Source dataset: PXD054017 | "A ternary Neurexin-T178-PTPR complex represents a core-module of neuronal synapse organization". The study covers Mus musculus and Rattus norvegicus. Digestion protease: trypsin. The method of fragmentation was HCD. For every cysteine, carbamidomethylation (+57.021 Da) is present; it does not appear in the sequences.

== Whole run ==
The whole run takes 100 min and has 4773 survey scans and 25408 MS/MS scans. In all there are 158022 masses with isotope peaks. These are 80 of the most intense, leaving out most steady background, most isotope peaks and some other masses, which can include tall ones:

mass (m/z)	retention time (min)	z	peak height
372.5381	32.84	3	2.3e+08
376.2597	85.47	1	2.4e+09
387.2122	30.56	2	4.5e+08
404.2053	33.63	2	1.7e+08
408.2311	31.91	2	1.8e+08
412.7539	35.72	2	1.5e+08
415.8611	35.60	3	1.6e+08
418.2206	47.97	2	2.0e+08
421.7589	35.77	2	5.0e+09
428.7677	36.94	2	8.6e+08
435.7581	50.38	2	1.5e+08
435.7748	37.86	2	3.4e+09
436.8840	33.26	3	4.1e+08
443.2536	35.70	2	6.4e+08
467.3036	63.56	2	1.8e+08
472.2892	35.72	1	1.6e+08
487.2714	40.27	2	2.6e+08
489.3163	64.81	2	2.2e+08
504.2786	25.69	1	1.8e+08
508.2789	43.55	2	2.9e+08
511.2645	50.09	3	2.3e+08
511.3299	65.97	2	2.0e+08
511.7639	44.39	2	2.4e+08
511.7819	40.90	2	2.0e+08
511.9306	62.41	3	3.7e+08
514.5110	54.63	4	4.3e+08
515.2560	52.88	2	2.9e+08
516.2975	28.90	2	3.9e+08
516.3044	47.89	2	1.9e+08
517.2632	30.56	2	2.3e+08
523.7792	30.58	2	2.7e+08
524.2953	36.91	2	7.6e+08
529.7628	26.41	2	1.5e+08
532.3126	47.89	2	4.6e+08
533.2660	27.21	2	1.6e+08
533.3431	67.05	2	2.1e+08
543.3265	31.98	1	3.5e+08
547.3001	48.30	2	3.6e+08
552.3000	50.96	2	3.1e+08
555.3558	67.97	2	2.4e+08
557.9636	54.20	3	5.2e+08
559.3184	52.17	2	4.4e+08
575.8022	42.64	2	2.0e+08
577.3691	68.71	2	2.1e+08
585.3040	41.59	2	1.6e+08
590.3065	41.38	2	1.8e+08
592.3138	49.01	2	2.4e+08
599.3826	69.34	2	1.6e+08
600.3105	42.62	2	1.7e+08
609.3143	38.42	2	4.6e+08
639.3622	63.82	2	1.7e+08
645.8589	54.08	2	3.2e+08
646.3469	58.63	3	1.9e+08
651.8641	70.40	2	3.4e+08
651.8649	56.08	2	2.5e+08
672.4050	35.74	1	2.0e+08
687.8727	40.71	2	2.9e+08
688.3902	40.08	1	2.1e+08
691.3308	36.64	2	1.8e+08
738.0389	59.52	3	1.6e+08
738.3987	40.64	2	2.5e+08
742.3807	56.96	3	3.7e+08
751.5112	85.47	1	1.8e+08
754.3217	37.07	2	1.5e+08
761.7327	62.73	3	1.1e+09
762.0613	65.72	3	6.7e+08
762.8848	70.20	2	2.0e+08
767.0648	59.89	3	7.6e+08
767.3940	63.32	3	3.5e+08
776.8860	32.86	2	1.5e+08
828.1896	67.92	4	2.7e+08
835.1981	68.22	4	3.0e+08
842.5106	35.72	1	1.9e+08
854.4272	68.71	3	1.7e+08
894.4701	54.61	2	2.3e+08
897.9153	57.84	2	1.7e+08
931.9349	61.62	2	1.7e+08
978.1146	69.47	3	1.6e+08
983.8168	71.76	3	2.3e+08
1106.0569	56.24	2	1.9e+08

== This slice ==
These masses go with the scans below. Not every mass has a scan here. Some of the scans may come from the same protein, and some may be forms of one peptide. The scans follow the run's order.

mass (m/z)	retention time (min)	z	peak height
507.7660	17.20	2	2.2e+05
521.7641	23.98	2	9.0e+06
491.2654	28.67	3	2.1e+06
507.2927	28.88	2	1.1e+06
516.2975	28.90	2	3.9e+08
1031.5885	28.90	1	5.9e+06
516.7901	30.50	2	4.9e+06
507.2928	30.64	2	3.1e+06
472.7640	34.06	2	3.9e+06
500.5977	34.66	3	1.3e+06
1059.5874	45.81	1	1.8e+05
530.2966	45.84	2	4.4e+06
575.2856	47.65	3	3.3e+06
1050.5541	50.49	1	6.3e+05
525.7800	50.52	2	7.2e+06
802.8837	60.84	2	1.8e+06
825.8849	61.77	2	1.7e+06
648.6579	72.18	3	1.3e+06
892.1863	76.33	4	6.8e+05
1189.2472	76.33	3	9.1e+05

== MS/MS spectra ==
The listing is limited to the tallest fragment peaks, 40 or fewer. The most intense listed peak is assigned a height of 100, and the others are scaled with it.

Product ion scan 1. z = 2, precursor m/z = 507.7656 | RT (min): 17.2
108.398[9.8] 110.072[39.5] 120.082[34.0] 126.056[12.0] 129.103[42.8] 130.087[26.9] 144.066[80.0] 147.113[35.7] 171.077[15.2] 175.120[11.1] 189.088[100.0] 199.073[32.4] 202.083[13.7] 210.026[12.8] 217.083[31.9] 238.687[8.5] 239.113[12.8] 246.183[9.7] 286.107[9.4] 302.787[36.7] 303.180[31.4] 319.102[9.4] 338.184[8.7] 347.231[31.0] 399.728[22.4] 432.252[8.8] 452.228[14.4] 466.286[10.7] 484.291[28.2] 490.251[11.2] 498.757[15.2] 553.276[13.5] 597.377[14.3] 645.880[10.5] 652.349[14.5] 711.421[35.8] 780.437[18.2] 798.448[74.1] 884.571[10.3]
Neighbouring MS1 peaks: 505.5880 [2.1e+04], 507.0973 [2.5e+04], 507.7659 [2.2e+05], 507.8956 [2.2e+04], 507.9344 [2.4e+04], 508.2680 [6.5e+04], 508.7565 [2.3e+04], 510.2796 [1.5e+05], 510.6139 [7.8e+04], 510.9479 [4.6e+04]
Assignment: DTSNLHTVK (very strong)
Protein: Neurexin-1 (Nrxn1, Q63372, Rattus norvegicus)
Ion assignments: 110.072 is imm H | 129.103 is y1-H2O | 130.087 is y1-NH3 | 147.113 is y1 | 189.088 is a2 | 199.073 is b2-H2O | 202.083 is internal SN | 217.083 is b2 | 246.183 is y2 | 286.107 is b3-H2O | 338.184 is internal HTV | 347.231 is y3 | 399.728 is y7++ | 452.228 is internal SNLH | 466.286 is y4-H2O | 484.291 is y4 | 498.757 is prec-H2O++ | 597.377 is y5 | 711.421 is y6 | 780.437 is y7-H2O | 798.448 is y7

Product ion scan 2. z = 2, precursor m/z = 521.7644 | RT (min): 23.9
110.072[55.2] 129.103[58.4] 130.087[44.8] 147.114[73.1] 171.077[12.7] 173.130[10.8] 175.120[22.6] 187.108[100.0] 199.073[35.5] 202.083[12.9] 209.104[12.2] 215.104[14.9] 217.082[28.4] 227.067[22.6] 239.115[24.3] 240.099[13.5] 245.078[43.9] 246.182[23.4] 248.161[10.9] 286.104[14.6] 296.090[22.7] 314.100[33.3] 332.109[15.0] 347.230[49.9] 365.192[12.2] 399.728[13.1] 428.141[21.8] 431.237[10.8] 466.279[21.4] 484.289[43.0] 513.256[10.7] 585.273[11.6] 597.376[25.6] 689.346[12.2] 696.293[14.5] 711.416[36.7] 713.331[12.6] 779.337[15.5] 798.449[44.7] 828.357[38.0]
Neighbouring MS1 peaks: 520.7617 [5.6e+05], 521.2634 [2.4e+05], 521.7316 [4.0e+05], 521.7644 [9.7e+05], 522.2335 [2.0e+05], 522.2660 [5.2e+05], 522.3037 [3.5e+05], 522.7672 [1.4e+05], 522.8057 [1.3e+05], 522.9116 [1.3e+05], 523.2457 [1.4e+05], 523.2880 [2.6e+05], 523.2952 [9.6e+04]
Against scan 1, the neutral mass is about 28.00 Da heavier. Shared peaks include that scan's y1, y2, y3, y4, y5, y6, y7 and y7++. Shifted by that mass: that scan's b2 to 245.078.
Assignment: (+27.99)-DTSNLHTVK (strong)
Protein: Neurexin-1 (Nrxn1, Q63372, Rattus norvegicus)
Ion assignments: 110.072 is imm H | 129.103 is y1-H2O | 130.087 is y1-NH3 | 147.114 is y1 | 202.083 is internal SN | 217.082 is a2 | 227.067 is b2-H2O | 239.115 is internal HT | 245.078 is b2 | 246.182 is y2 | 314.100 is b3-H2O | 332.109 is b3 | 347.230 is y3 | 365.192 is internal NLH | 399.728 is y7++ | 428.141 is b4-H2O | 466.279 is y4-H2O | 484.289 is y4 | 597.376 is y5 | 696.293 is b6 | 711.416 is y6 | 779.337 is b7-H2O | 798.449 is y7

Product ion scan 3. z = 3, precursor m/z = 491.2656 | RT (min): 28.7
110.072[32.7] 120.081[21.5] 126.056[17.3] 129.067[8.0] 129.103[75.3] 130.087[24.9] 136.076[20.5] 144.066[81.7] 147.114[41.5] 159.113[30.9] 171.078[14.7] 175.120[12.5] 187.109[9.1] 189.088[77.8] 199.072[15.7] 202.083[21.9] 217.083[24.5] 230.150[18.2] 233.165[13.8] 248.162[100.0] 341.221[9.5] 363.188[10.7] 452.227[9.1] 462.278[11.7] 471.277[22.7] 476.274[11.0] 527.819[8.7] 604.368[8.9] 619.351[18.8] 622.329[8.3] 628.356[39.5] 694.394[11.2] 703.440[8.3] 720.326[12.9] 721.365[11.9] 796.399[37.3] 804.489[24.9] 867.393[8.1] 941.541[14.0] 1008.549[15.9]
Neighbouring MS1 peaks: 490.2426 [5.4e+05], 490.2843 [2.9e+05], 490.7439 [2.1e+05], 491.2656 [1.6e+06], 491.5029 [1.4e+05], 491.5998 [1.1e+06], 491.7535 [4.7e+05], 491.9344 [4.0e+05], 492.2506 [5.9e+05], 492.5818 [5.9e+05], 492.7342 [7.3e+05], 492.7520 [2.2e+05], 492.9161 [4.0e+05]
Relative to scan 1, the neutral mass is about 457.26 Da heavier. The peaks in common include scan 1's b2 and y1. Moved by the same mass, divided by the ion's charge: scan 1's y2 to 703.440 (y6 here), y3 to 804.489 (y7 here), y4 to 941.541 (y8 here), y7++ to 628.356 (y11++ here).
Assignment: DTSNLHTVKIDTK (very strong)
Protein: Neurexin-1 (Nrxn1, Q63372, Rattus norvegicus)
Ion assignments: 110.072 is imm H | 129.103 is y1-H2O | 130.087 is y1-NH3 | 147.114 is y1 | 189.088 is a2 | 199.072 is b2-H2O | 202.083 is internal SN | 217.083 is b2 | 230.150 is y2-H2O | 248.162 is y2 | 363.188 is y3 | 452.227 is internal SNLH | 471.277 is y8++ | 476.274 is y4 | 527.819 is y9++ | 604.368 is y5 | 619.351 is y11-H2O++ | 628.356 is y11++ | 703.440 is y6 | 804.489 is y7 | 941.541 is y8

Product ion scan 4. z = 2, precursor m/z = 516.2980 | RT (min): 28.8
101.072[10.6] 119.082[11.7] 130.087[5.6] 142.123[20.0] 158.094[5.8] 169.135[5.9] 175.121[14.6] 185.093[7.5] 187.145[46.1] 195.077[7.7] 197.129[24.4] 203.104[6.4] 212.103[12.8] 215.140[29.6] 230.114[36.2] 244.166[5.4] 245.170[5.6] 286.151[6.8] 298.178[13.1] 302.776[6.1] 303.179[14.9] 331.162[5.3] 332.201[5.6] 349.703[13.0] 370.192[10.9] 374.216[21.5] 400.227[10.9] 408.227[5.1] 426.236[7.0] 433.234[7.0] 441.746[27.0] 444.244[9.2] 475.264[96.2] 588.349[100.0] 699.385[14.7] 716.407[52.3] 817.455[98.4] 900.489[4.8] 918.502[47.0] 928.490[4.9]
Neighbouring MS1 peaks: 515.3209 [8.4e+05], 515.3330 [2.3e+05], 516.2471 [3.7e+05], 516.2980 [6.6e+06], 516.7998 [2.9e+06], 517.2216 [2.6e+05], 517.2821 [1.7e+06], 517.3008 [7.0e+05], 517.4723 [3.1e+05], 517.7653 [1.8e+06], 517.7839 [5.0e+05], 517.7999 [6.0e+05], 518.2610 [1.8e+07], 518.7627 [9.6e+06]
Assignment: ITTQITAGAR (very strong)
Protein: Neurexin-1 (Nrxn1, Q63372, Rattus norvegicus)
Ion assignments: 101.072 is imm Q | 158.094 is y1-NH3 | 175.121 is y1 | 185.093 is internal TT-H2O | 187.145 is a2 | 197.129 is b2-H2O | 203.104 is internal TT | 212.103 is internal TQ-H2O | 215.140 is b2 | 230.114 is internal TQ | 286.151 is y3-NH3 | 298.178 is b3-H2O | 303.179 is y3 | 331.162 is internal TTQ | 349.703 is y7-H2O++ | 374.216 is y4 | 400.227 is y8-H2O++ | 426.236 is b4-H2O | 444.244 is b4 | 475.264 is y5 | 588.349 is y6 | 699.385 is y7-NH3 | 716.407 is y7 | 817.455 is y8 | 900.489 is y9-H2O | 918.502 is y9

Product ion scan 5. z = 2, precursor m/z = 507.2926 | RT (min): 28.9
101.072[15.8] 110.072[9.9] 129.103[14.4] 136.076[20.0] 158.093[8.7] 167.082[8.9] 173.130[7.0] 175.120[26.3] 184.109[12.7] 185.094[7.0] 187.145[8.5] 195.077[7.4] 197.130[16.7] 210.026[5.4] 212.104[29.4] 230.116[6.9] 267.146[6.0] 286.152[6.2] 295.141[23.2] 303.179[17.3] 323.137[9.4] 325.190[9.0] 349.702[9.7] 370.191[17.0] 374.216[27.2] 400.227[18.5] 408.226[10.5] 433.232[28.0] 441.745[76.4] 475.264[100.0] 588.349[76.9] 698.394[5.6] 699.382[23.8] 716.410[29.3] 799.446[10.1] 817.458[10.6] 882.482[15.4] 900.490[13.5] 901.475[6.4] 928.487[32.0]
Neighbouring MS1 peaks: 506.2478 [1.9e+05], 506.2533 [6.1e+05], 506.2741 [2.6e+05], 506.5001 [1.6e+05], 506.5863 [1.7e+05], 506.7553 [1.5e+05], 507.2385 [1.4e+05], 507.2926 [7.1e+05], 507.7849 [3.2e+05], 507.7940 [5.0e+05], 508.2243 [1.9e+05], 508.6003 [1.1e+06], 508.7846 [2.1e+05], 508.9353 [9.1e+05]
Compared with scan 4, this peptide measures about 18.01 Da lighter. The peaks in common include that scan's y1, y3, y4, y5, y6, y7 and y8. Moved by the same mass: scan 4's b2 to 197.130, y9 to 900.490.
Assignment: IT(-18.01)TQITAGAR (moderate) or ITT(-18.01)QITAGAR (very weak)
The fragments leave the site open.
Protein: Neurexin-1 (Nrxn1, Q63372, Rattus norvegicus)
Ion assignments, assuming the first: 101.072 is imm Q | 158.093 is y1-NH3 | 167.082 is internal T(-18.01)T-H2O | 175.120 is y1 | 185.094 is internal T(-18.01)T | 197.130 is b2 | 212.104 is internal TQ-H2O | 230.116 is internal TQ | 286.152 is y3-NH3 | 303.179 is y3 | 349.702 is y7-H2O++ | 374.216 is y4 | 400.227 is y8-H2O++ | 408.226 is b4-H2O | 441.745 is y9-H2O++ | 475.264 is y5 | 588.349 is y6 | 698.394 is y7-H2O | 699.382 is y7-NH3 | 716.410 is y7 | 799.446 is y8-H2O | 817.458 is y8 | 882.482 is y9-H2O | 900.490 is y9

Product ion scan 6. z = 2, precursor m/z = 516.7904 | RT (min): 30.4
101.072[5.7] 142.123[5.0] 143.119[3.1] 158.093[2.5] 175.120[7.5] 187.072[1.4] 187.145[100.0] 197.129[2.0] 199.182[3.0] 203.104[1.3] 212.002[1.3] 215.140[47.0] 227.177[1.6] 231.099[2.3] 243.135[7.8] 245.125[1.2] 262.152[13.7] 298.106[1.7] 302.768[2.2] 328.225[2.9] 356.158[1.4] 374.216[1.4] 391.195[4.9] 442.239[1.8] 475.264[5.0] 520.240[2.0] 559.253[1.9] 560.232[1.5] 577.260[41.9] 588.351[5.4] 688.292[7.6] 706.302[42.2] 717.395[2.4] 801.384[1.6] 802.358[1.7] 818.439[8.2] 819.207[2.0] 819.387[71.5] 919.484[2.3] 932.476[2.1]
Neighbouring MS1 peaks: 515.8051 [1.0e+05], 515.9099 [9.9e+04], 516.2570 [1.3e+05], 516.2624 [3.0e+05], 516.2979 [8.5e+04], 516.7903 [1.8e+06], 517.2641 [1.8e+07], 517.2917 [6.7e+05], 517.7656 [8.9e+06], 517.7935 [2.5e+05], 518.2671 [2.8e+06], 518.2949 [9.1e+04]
Relative to scan 4, this peptide measures about 0.98 Da heavier. Shared peaks include scan 4's b2, y1, y4, y5 and y6. Shifted by that mass: that scan's y7 to 717.395, y8 to 818.439, y9 to 919.484.
Assignment: ITTQ(+0.98)ITAGAR (very strong)
Protein: Neurexin-1 (Nrxn1, Q63372, Rattus norvegicus)
Ion assignments: 158.093 is y1-NH3 | 175.120 is y1 | 187.145 is a2 | 197.129 is b2-H2O | 203.104 is internal TT | 215.140 is b2 | 231.099 is internal TQ(+0.98) | 243.135 is internal Q(+0.98)I | 374.216 is y4 | 475.264 is y5 | 588.351 is y6 | 717.395 is y7 | 818.439 is y8 | 919.484 is y9

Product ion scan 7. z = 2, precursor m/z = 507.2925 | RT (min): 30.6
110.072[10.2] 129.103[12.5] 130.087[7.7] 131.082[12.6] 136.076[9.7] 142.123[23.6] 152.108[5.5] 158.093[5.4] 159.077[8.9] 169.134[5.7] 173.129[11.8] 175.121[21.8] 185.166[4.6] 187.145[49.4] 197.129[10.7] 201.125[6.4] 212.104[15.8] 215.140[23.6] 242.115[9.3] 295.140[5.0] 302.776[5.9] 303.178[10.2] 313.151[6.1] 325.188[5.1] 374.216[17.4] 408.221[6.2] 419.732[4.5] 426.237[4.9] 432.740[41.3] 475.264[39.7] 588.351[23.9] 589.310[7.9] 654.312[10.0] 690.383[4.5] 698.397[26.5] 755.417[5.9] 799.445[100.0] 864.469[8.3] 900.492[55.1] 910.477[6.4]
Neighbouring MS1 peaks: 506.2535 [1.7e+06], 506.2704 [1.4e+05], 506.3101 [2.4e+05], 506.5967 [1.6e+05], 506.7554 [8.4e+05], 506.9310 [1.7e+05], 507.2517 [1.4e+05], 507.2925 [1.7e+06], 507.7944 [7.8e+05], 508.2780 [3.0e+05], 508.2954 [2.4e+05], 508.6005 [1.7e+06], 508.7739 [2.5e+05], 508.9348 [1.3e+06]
Relative to scan 4, the neutral mass is about 18.01 Da lighter. Recurring here: scan 4's b2, y1, y3, y4, y5 and y6. Moved by the same mass: scan 4's b4 to 426.237, y8 to 799.445, y9 to 900.492.
Assignment: ITT(-18.01)QITAGAR (moderate)
Protein: Neurexin-1 (Nrxn1, Q63372, Rattus norvegicus), if the peptide is right
Ion assignments: 158.093 is y1-NH3 | 175.121 is y1 | 187.145 is a2 | 197.129 is b2-H2O | 212.104 is internal T(-18.01)Q | 215.140 is b2 | 295.140 is internal TT(-18.01)Q-H2O | 303.178 is y3 | 313.151 is internal TT(-18.01)Q | 325.188 is internal T(-18.01)QI | 374.216 is y4 | 426.237 is b4 | 475.264 is y5 | 588.351 is y6 | 698.397 is y7-H2O | 799.445 is y8 | 900.492 is y9

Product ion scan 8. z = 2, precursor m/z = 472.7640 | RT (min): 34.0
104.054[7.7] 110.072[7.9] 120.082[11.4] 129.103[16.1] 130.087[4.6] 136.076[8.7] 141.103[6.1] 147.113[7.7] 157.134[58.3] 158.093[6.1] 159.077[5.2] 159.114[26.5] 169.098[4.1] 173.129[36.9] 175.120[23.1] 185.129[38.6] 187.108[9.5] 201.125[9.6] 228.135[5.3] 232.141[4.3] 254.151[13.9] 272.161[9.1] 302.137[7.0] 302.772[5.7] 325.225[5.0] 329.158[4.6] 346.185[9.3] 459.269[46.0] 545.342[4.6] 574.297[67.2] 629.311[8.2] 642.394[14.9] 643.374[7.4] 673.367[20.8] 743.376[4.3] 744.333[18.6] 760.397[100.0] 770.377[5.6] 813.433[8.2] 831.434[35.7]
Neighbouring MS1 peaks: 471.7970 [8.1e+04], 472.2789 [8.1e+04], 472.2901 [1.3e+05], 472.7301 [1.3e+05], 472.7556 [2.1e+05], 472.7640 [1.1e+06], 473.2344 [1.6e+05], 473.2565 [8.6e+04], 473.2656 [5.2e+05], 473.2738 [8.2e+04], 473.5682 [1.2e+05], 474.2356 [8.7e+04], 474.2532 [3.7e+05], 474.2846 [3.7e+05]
Assignment: LASVDLNGR (very strong)
Protein: Neurexin-1 (Nrxn1, Q63372, Rattus norvegicus) (or a close relative)
Ion assignments: 157.134 is a2 | 158.093 is y1-NH3 | 159.077 is internal AS | 159.114 is internal SV-CO | 169.098 is internal SV-H2O | 175.120 is y1 | 185.129 is b2 | 187.108 is internal SV | 228.135 is internal LN | 232.141 is y2 | 254.151 is b3-H2O | 272.161 is b3 | 302.137 is internal SVD | 329.158 is y3-NH3 | 346.185 is y3 | 459.269 is y4 | 574.297 is y5 | 673.367 is y6 | 743.376 is y7-NH3 | 760.397 is y7 | 831.434 is y8

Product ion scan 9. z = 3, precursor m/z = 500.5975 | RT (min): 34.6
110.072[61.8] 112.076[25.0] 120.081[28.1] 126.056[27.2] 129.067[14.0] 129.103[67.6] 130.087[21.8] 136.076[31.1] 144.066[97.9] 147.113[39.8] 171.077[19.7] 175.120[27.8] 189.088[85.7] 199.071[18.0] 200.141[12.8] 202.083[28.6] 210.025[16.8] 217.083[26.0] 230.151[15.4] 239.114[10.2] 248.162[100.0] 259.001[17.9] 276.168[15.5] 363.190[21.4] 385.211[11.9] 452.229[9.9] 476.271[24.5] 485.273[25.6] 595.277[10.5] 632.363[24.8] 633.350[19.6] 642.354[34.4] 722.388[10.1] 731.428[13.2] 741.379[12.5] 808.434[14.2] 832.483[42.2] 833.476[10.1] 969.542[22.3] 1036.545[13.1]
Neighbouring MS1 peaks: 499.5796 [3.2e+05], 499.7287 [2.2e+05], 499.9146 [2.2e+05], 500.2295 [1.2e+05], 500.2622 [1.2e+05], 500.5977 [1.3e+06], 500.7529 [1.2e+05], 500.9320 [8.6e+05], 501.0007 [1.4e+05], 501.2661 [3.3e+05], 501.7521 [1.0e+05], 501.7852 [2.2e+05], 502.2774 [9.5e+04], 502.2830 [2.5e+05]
Compared with scan 3, this peptide measures about 28.00 Da heavier. Recurring here: that scan's b2, y1, y2, y3 and y4. Moved by the same mass, divided by the ion's charge: scan 3's y5 to 632.363, y6 to 731.428, y7 to 832.483, y8 to 969.542, y8++ to 485.273.
Assignment: DTSNLHTVK(+27.99)IDTK (strong)
Protein: Neurexin-1 (Nrxn1, Q63372, Rattus norvegicus)
Ion assignments: 110.072 is imm H | 129.103 is y1-H2O | 130.087 is y1-NH3 | 147.113 is y1 | 189.088 is a2 | 199.071 is b2-H2O | 202.083 is internal SN | 217.083 is b2 | 230.151 is y2-H2O | 239.114 is internal HT | 248.162 is y2 | 363.190 is y3 | 385.211 is internal K(+27.99)ID | 452.229 is internal SNLH | 476.271 is y4 | 485.273 is y8++ | 632.363 is y5 | 633.350 is y11-H2O++ | 642.354 is y11++ | 731.428 is y6 | 832.483 is y7 | 969.542 is y8

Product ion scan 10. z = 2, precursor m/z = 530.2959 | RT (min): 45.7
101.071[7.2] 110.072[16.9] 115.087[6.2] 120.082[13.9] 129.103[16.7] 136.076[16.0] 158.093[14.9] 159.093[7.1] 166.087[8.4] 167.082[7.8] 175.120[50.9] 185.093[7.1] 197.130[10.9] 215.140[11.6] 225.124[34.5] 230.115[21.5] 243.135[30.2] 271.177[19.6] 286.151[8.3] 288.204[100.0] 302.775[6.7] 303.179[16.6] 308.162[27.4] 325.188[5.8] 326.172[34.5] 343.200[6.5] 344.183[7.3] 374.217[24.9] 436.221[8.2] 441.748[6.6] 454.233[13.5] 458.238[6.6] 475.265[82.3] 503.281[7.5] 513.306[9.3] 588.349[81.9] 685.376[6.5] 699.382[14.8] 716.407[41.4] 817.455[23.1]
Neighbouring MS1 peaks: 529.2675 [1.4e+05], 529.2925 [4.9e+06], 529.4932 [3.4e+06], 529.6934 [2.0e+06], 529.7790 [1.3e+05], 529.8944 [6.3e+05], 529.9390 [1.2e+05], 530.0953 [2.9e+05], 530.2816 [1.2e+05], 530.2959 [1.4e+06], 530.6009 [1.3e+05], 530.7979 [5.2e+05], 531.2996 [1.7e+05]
Compared with scan 4, this peptide measures about 28.00 Da heavier. Shared peaks include that scan's y1, y3, y4, y5, y6, y7 and y8. Moved by the same mass: that scan's b2 to 243.135.
Assignment: (+27.99)-ITTQITAGAR (strong)
Protein: Neurexin-1 (Nrxn1, Q63372, Rattus norvegicus)
Ion assignments: 101.071 is imm Q | 158.093 is y1-NH3 | 175.120 is y1 | 215.140 is a2 | 225.124 is b2-H2O | 230.115 is internal TQ | 243.135 is b2 | 286.151 is y3-NH3 | 303.179 is y3 | 325.188 is internal TQI-H2O | 326.172 is b3-H2O | 343.200 is internal TQI | 344.183 is b3 | 374.217 is y4 | 454.233 is b4-H2O | 458.238 is y5-NH3 | 475.265 is y5 | 588.349 is y6 | 699.382 is y7-NH3 | 716.407 is y7 | 817.455 is y8

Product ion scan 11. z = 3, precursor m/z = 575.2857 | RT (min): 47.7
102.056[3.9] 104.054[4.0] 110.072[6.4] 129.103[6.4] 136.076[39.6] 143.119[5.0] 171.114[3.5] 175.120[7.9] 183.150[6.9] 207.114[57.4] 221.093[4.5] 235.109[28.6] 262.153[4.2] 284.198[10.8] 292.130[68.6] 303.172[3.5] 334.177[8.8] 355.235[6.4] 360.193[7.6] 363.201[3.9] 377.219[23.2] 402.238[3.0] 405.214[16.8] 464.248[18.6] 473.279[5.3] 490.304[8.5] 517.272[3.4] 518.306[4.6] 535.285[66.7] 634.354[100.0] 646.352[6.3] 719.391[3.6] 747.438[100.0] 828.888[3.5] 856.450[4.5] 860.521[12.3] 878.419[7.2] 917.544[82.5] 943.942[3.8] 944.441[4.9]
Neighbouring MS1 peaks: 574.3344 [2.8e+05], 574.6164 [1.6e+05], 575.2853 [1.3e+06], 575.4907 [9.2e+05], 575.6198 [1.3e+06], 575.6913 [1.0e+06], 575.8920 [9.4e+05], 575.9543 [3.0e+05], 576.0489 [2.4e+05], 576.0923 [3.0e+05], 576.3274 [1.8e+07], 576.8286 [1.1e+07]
Assignment: PLNDNQWHNVMISR (moderate)
Protein: Neurexin-1 (Nrxn1, Q63372, Rattus norvegicus), if the peptide is right
Ion assignments: 104.054 is imm M | 110.072 is imm H | 175.120 is y1 | 183.150 is a2 | 262.153 is y2 | 719.391 is y6 | 856.450 is y7

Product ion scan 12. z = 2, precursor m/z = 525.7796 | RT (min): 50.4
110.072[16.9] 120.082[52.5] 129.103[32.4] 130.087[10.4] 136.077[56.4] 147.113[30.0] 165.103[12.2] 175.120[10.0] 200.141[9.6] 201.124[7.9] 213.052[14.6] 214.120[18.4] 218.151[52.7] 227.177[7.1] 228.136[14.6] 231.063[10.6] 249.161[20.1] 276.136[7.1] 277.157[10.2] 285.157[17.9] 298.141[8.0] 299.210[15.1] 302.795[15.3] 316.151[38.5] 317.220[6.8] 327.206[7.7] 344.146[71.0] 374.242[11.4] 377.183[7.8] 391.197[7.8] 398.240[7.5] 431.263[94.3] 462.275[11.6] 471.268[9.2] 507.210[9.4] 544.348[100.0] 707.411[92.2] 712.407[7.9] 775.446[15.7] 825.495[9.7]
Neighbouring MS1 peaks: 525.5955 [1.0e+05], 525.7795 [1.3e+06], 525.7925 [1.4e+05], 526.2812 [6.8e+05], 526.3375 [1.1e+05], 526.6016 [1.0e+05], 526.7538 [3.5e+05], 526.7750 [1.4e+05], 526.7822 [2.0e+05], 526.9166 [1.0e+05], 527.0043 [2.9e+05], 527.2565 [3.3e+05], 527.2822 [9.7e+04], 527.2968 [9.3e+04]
Assignment: (+27.99)-SDLYIGGVAK (strong)
Protein: Neurexin-1 (Nrxn1, Q63372, Rattus norvegicus)
Ion assignments: 129.103 is y1-H2O | 130.087 is y1-NH3 | 136.077 is imm Y | 147.113 is y1 | 200.141 is y2-H2O | 201.124 is y2-NH3 | 213.052 is b2-H2O | 214.120 is internal GGV | 218.151 is y2 | 228.136 is internal IGG | 231.063 is b2 | 249.161 is internal LY-CO | 277.157 is internal LY | 285.157 is internal GGVA | 299.210 is y3-H2O | 316.151 is a3 | 317.220 is y3 | 327.206 is internal IGGV | 344.146 is b3 | 374.242 is y4 | 391.197 is internal YIGG | 431.263 is y5 | 507.210 is b4 | 544.348 is y6 | 707.411 is y7

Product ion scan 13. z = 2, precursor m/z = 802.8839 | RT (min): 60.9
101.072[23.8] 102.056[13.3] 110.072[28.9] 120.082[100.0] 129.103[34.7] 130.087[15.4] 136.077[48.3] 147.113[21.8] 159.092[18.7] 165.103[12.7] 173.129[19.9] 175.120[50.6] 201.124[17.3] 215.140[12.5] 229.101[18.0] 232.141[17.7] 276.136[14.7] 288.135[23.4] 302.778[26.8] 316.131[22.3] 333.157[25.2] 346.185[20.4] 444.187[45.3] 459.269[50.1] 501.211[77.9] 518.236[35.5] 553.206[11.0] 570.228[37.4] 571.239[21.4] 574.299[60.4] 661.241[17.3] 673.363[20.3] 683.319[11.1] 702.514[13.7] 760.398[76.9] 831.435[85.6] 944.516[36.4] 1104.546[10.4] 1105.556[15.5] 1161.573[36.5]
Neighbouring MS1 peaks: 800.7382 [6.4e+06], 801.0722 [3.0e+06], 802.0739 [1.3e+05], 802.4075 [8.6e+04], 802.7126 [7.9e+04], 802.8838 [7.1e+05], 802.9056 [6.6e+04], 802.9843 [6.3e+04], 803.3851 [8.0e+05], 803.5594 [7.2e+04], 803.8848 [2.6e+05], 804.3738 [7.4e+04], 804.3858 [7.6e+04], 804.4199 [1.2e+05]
Compared with scan 8, the neutral mass is about 660.24 Da heavier. Shared peaks include that scan's y1, y2, y3, y4, y5, y6, y7 and y8.
Assignment: (-18.01)-EGFQGCLASVDLNGR (moderate)
Protein: Neurexin-1 (Nrxn1, Q63372, Rattus norvegicus), if the peptide is right
Ion assignments: 101.072 is imm Q | 102.056 is imm E | 120.082 is imm F | 175.120 is y1 | 232.141 is y2 | 276.136 is internal FQ | 288.135 is a3 | 316.131 is b3 | 333.157 is internal GFQ | 346.185 is y3 | 444.187 is b4 | 459.269 is y4 | 501.211 is b5 | 574.299 is y5 | 661.241 is b6 | 673.363 is y6 | 760.398 is y7 | 831.435 is y8 | 944.516 is y9 | 1104.546 is y10 | 1161.573 is y11

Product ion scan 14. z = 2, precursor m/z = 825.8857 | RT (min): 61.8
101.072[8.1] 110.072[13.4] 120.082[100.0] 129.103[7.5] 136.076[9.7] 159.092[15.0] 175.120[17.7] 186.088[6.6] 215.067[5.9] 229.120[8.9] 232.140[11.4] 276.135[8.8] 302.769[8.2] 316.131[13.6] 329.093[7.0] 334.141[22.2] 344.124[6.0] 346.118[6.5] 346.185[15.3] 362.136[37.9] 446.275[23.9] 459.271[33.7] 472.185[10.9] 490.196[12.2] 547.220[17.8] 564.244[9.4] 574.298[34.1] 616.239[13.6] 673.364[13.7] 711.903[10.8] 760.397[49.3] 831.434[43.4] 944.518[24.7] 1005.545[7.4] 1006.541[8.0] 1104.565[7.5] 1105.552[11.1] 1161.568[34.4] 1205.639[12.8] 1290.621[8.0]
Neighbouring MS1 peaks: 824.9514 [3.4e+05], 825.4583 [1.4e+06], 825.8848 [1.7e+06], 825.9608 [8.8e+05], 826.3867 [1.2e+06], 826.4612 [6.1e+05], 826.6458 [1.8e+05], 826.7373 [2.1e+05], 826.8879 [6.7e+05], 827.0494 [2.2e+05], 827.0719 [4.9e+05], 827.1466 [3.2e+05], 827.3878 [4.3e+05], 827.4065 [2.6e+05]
Compared with scan 8, this peptide measures about 706.24 Da heavier. Shared peaks include scan 8's y1, y2, y3, y4, y5, y6, y7 and y8.
Assignment: (+27.99)-EGFQGCLASVDLNGR (strong)
Protein: Neurexin-1 (Nrxn1, Q63372, Rattus norvegicus)
Ion assignments: 101.072 is imm Q | 120.082 is imm F | 175.120 is y1 | 186.088 is internal QG | 215.067 is b2 | 229.120 is internal DL | 232.140 is y2 | 276.135 is internal FQ | 334.141 is a3 | 344.124 is b3-H2O | 346.118 is internal QGC | 346.185 is y3 | 362.136 is b3 | 459.271 is y4 | 472.185 is b4-H2O | 490.196 is b4 | 547.220 is b5 | 574.298 is y5 | 673.364 is y6 | 760.397 is y7 | 831.434 is y8 | 944.518 is y9 | 1104.565 is y10 | 1161.568 is y11

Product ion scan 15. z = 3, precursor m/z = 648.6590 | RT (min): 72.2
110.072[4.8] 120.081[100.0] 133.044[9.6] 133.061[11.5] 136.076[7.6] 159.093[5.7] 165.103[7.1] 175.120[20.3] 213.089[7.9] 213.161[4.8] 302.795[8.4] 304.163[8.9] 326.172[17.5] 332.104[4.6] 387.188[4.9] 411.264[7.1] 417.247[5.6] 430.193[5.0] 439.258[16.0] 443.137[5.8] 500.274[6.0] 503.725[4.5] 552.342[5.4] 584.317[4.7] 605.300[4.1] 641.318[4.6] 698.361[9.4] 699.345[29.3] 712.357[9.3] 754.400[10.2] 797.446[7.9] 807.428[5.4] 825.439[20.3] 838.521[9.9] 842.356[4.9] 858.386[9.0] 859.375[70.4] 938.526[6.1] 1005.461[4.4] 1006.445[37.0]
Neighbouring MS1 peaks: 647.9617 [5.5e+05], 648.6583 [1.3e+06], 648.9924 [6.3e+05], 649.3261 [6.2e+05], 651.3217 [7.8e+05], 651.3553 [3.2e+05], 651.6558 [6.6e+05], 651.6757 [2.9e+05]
Assignment: LPDLISDALFCN(-17.03)GQIER (weak) or LPDLISDALFCNGQ(-17.03)IER (very weak)
The fragments leave the site open.
Protein: Neurexin-1 (Nrxn1, Q63372, Rattus norvegicus), if the peptide is right
Ion assignments, assuming the first: 120.081 is imm F | 133.044 is imm C(cam) | 175.120 is y1 | 213.089 is internal PD | 304.163 is y2 | 326.172 is b3 | 387.188 is internal ISDA | 411.264 is a4 | 417.247 is y3 | 430.193 is y7++ | 439.258 is b4 | 443.137 is internal CN(-17.03)GQ | 503.725 is y8++ | 552.342 is b5 | 584.317 is y5-H2O | 641.318 is internal PDLISD | 699.345 is y6 | 754.400 is b7 | 797.446 is a8 | 807.428 is b8-H2O | 825.439 is b8 | 842.356 is y7-NH3 | 859.375 is y7 | 938.526 is b9 | 1006.445 is y8

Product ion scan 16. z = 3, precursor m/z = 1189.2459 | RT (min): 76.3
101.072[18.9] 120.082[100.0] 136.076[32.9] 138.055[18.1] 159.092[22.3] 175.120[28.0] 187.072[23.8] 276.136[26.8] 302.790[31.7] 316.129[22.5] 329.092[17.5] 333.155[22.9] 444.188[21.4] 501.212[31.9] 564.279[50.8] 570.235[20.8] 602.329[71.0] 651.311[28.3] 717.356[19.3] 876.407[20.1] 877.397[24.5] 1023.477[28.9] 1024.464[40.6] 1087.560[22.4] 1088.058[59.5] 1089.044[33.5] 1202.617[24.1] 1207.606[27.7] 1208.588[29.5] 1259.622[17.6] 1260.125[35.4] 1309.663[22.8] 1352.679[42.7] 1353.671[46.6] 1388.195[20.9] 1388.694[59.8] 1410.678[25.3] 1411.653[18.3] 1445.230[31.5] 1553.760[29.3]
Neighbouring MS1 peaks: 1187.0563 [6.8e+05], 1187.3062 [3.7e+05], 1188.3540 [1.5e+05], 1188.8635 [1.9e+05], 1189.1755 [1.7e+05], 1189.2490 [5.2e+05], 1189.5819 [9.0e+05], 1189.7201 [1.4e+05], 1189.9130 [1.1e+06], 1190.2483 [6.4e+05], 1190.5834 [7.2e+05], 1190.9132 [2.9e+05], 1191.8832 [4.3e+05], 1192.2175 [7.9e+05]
Assignment: EGFQGCLASVDLNGRLPDLISDALFCN(+0.98)GQIER (strong)
Protein: Neurexin-1 (Nrxn1, Q63372, Rattus norvegicus)
Ion assignments: 101.072 is imm Q | 120.082 is imm F | 175.120 is y1 | 187.072 is b2 | 316.129 is b3-H2O | 333.155 is internal GFQ | 444.188 is b4-H2O | 501.212 is b5-H2O | 602.329 is y5 | 717.356 is y6 | 876.407 is y15++ | 877.397 is y7 | 1024.464 is y8 | 1088.058 is y19++ | 1208.588 is y10

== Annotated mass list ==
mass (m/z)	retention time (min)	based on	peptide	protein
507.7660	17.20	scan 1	DTSNLHTVK	Nrxn1
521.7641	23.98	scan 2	(+27.99)-DTSNLHTVK	Nrxn1
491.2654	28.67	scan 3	DTSNLHTVKIDTK	Nrxn1
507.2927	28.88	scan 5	IT(-18.01)TQITAGAR (site uncertain)	Nrxn1
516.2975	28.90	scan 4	ITTQITAGAR	Nrxn1
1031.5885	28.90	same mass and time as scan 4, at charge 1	ITTQITAGAR	Nrxn1
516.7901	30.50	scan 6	ITTQ(+0.98)ITAGAR	Nrxn1
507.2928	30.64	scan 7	ITT(-18.01)QITAGAR (uncertain)	Nrxn1, if the peptide is right
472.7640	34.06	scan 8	LASVDLNGR	Nrxn1 (or a close relative)
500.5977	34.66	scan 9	DTSNLHTVK(+27.99)IDTK	Nrxn1
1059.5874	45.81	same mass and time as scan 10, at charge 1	(+27.99)-ITTQITAGAR	Nrxn1
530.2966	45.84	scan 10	(+27.99)-ITTQITAGAR	Nrxn1
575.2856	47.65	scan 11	PLNDNQWHNVMISR (uncertain)	Nrxn1, if the peptide is right
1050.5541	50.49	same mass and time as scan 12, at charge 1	(+27.99)-SDLYIGGVAK	Nrxn1
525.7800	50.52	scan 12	(+27.99)-SDLYIGGVAK	Nrxn1
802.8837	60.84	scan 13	(-18.01)-EGFQGCLASVDLNGR (uncertain)	Nrxn1, if the peptide is right
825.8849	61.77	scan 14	(+27.99)-EGFQGCLASVDLNGR	Nrxn1
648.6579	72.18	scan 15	LPDLISDALFCN(-17.03)GQIER (uncertain)	Nrxn1, if the peptide is right
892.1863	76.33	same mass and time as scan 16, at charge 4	EGFQGCLASVDLNGRLPDLISDALFCN(+0.98)GQIER	Nrxn1
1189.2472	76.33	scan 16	EGFQGCLASVDLNGRLPDLISDALFCN(+0.98)GQIER	Nrxn1

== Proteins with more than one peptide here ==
- Scans 1, 2, 3, 4, 5, 6, 8, 9, 10, 12, 14 and 16: 7 peptides of Neurexin-1 (Nrxn1, Q63372, Rattus norvegicus). These scans cover residues 1019-1041, 1047-1056 and 1070-1101 of its 1530 residues. 1 of the peptides could also come from a close relative. Scans 7, 11, 13 and 15 may belong here too.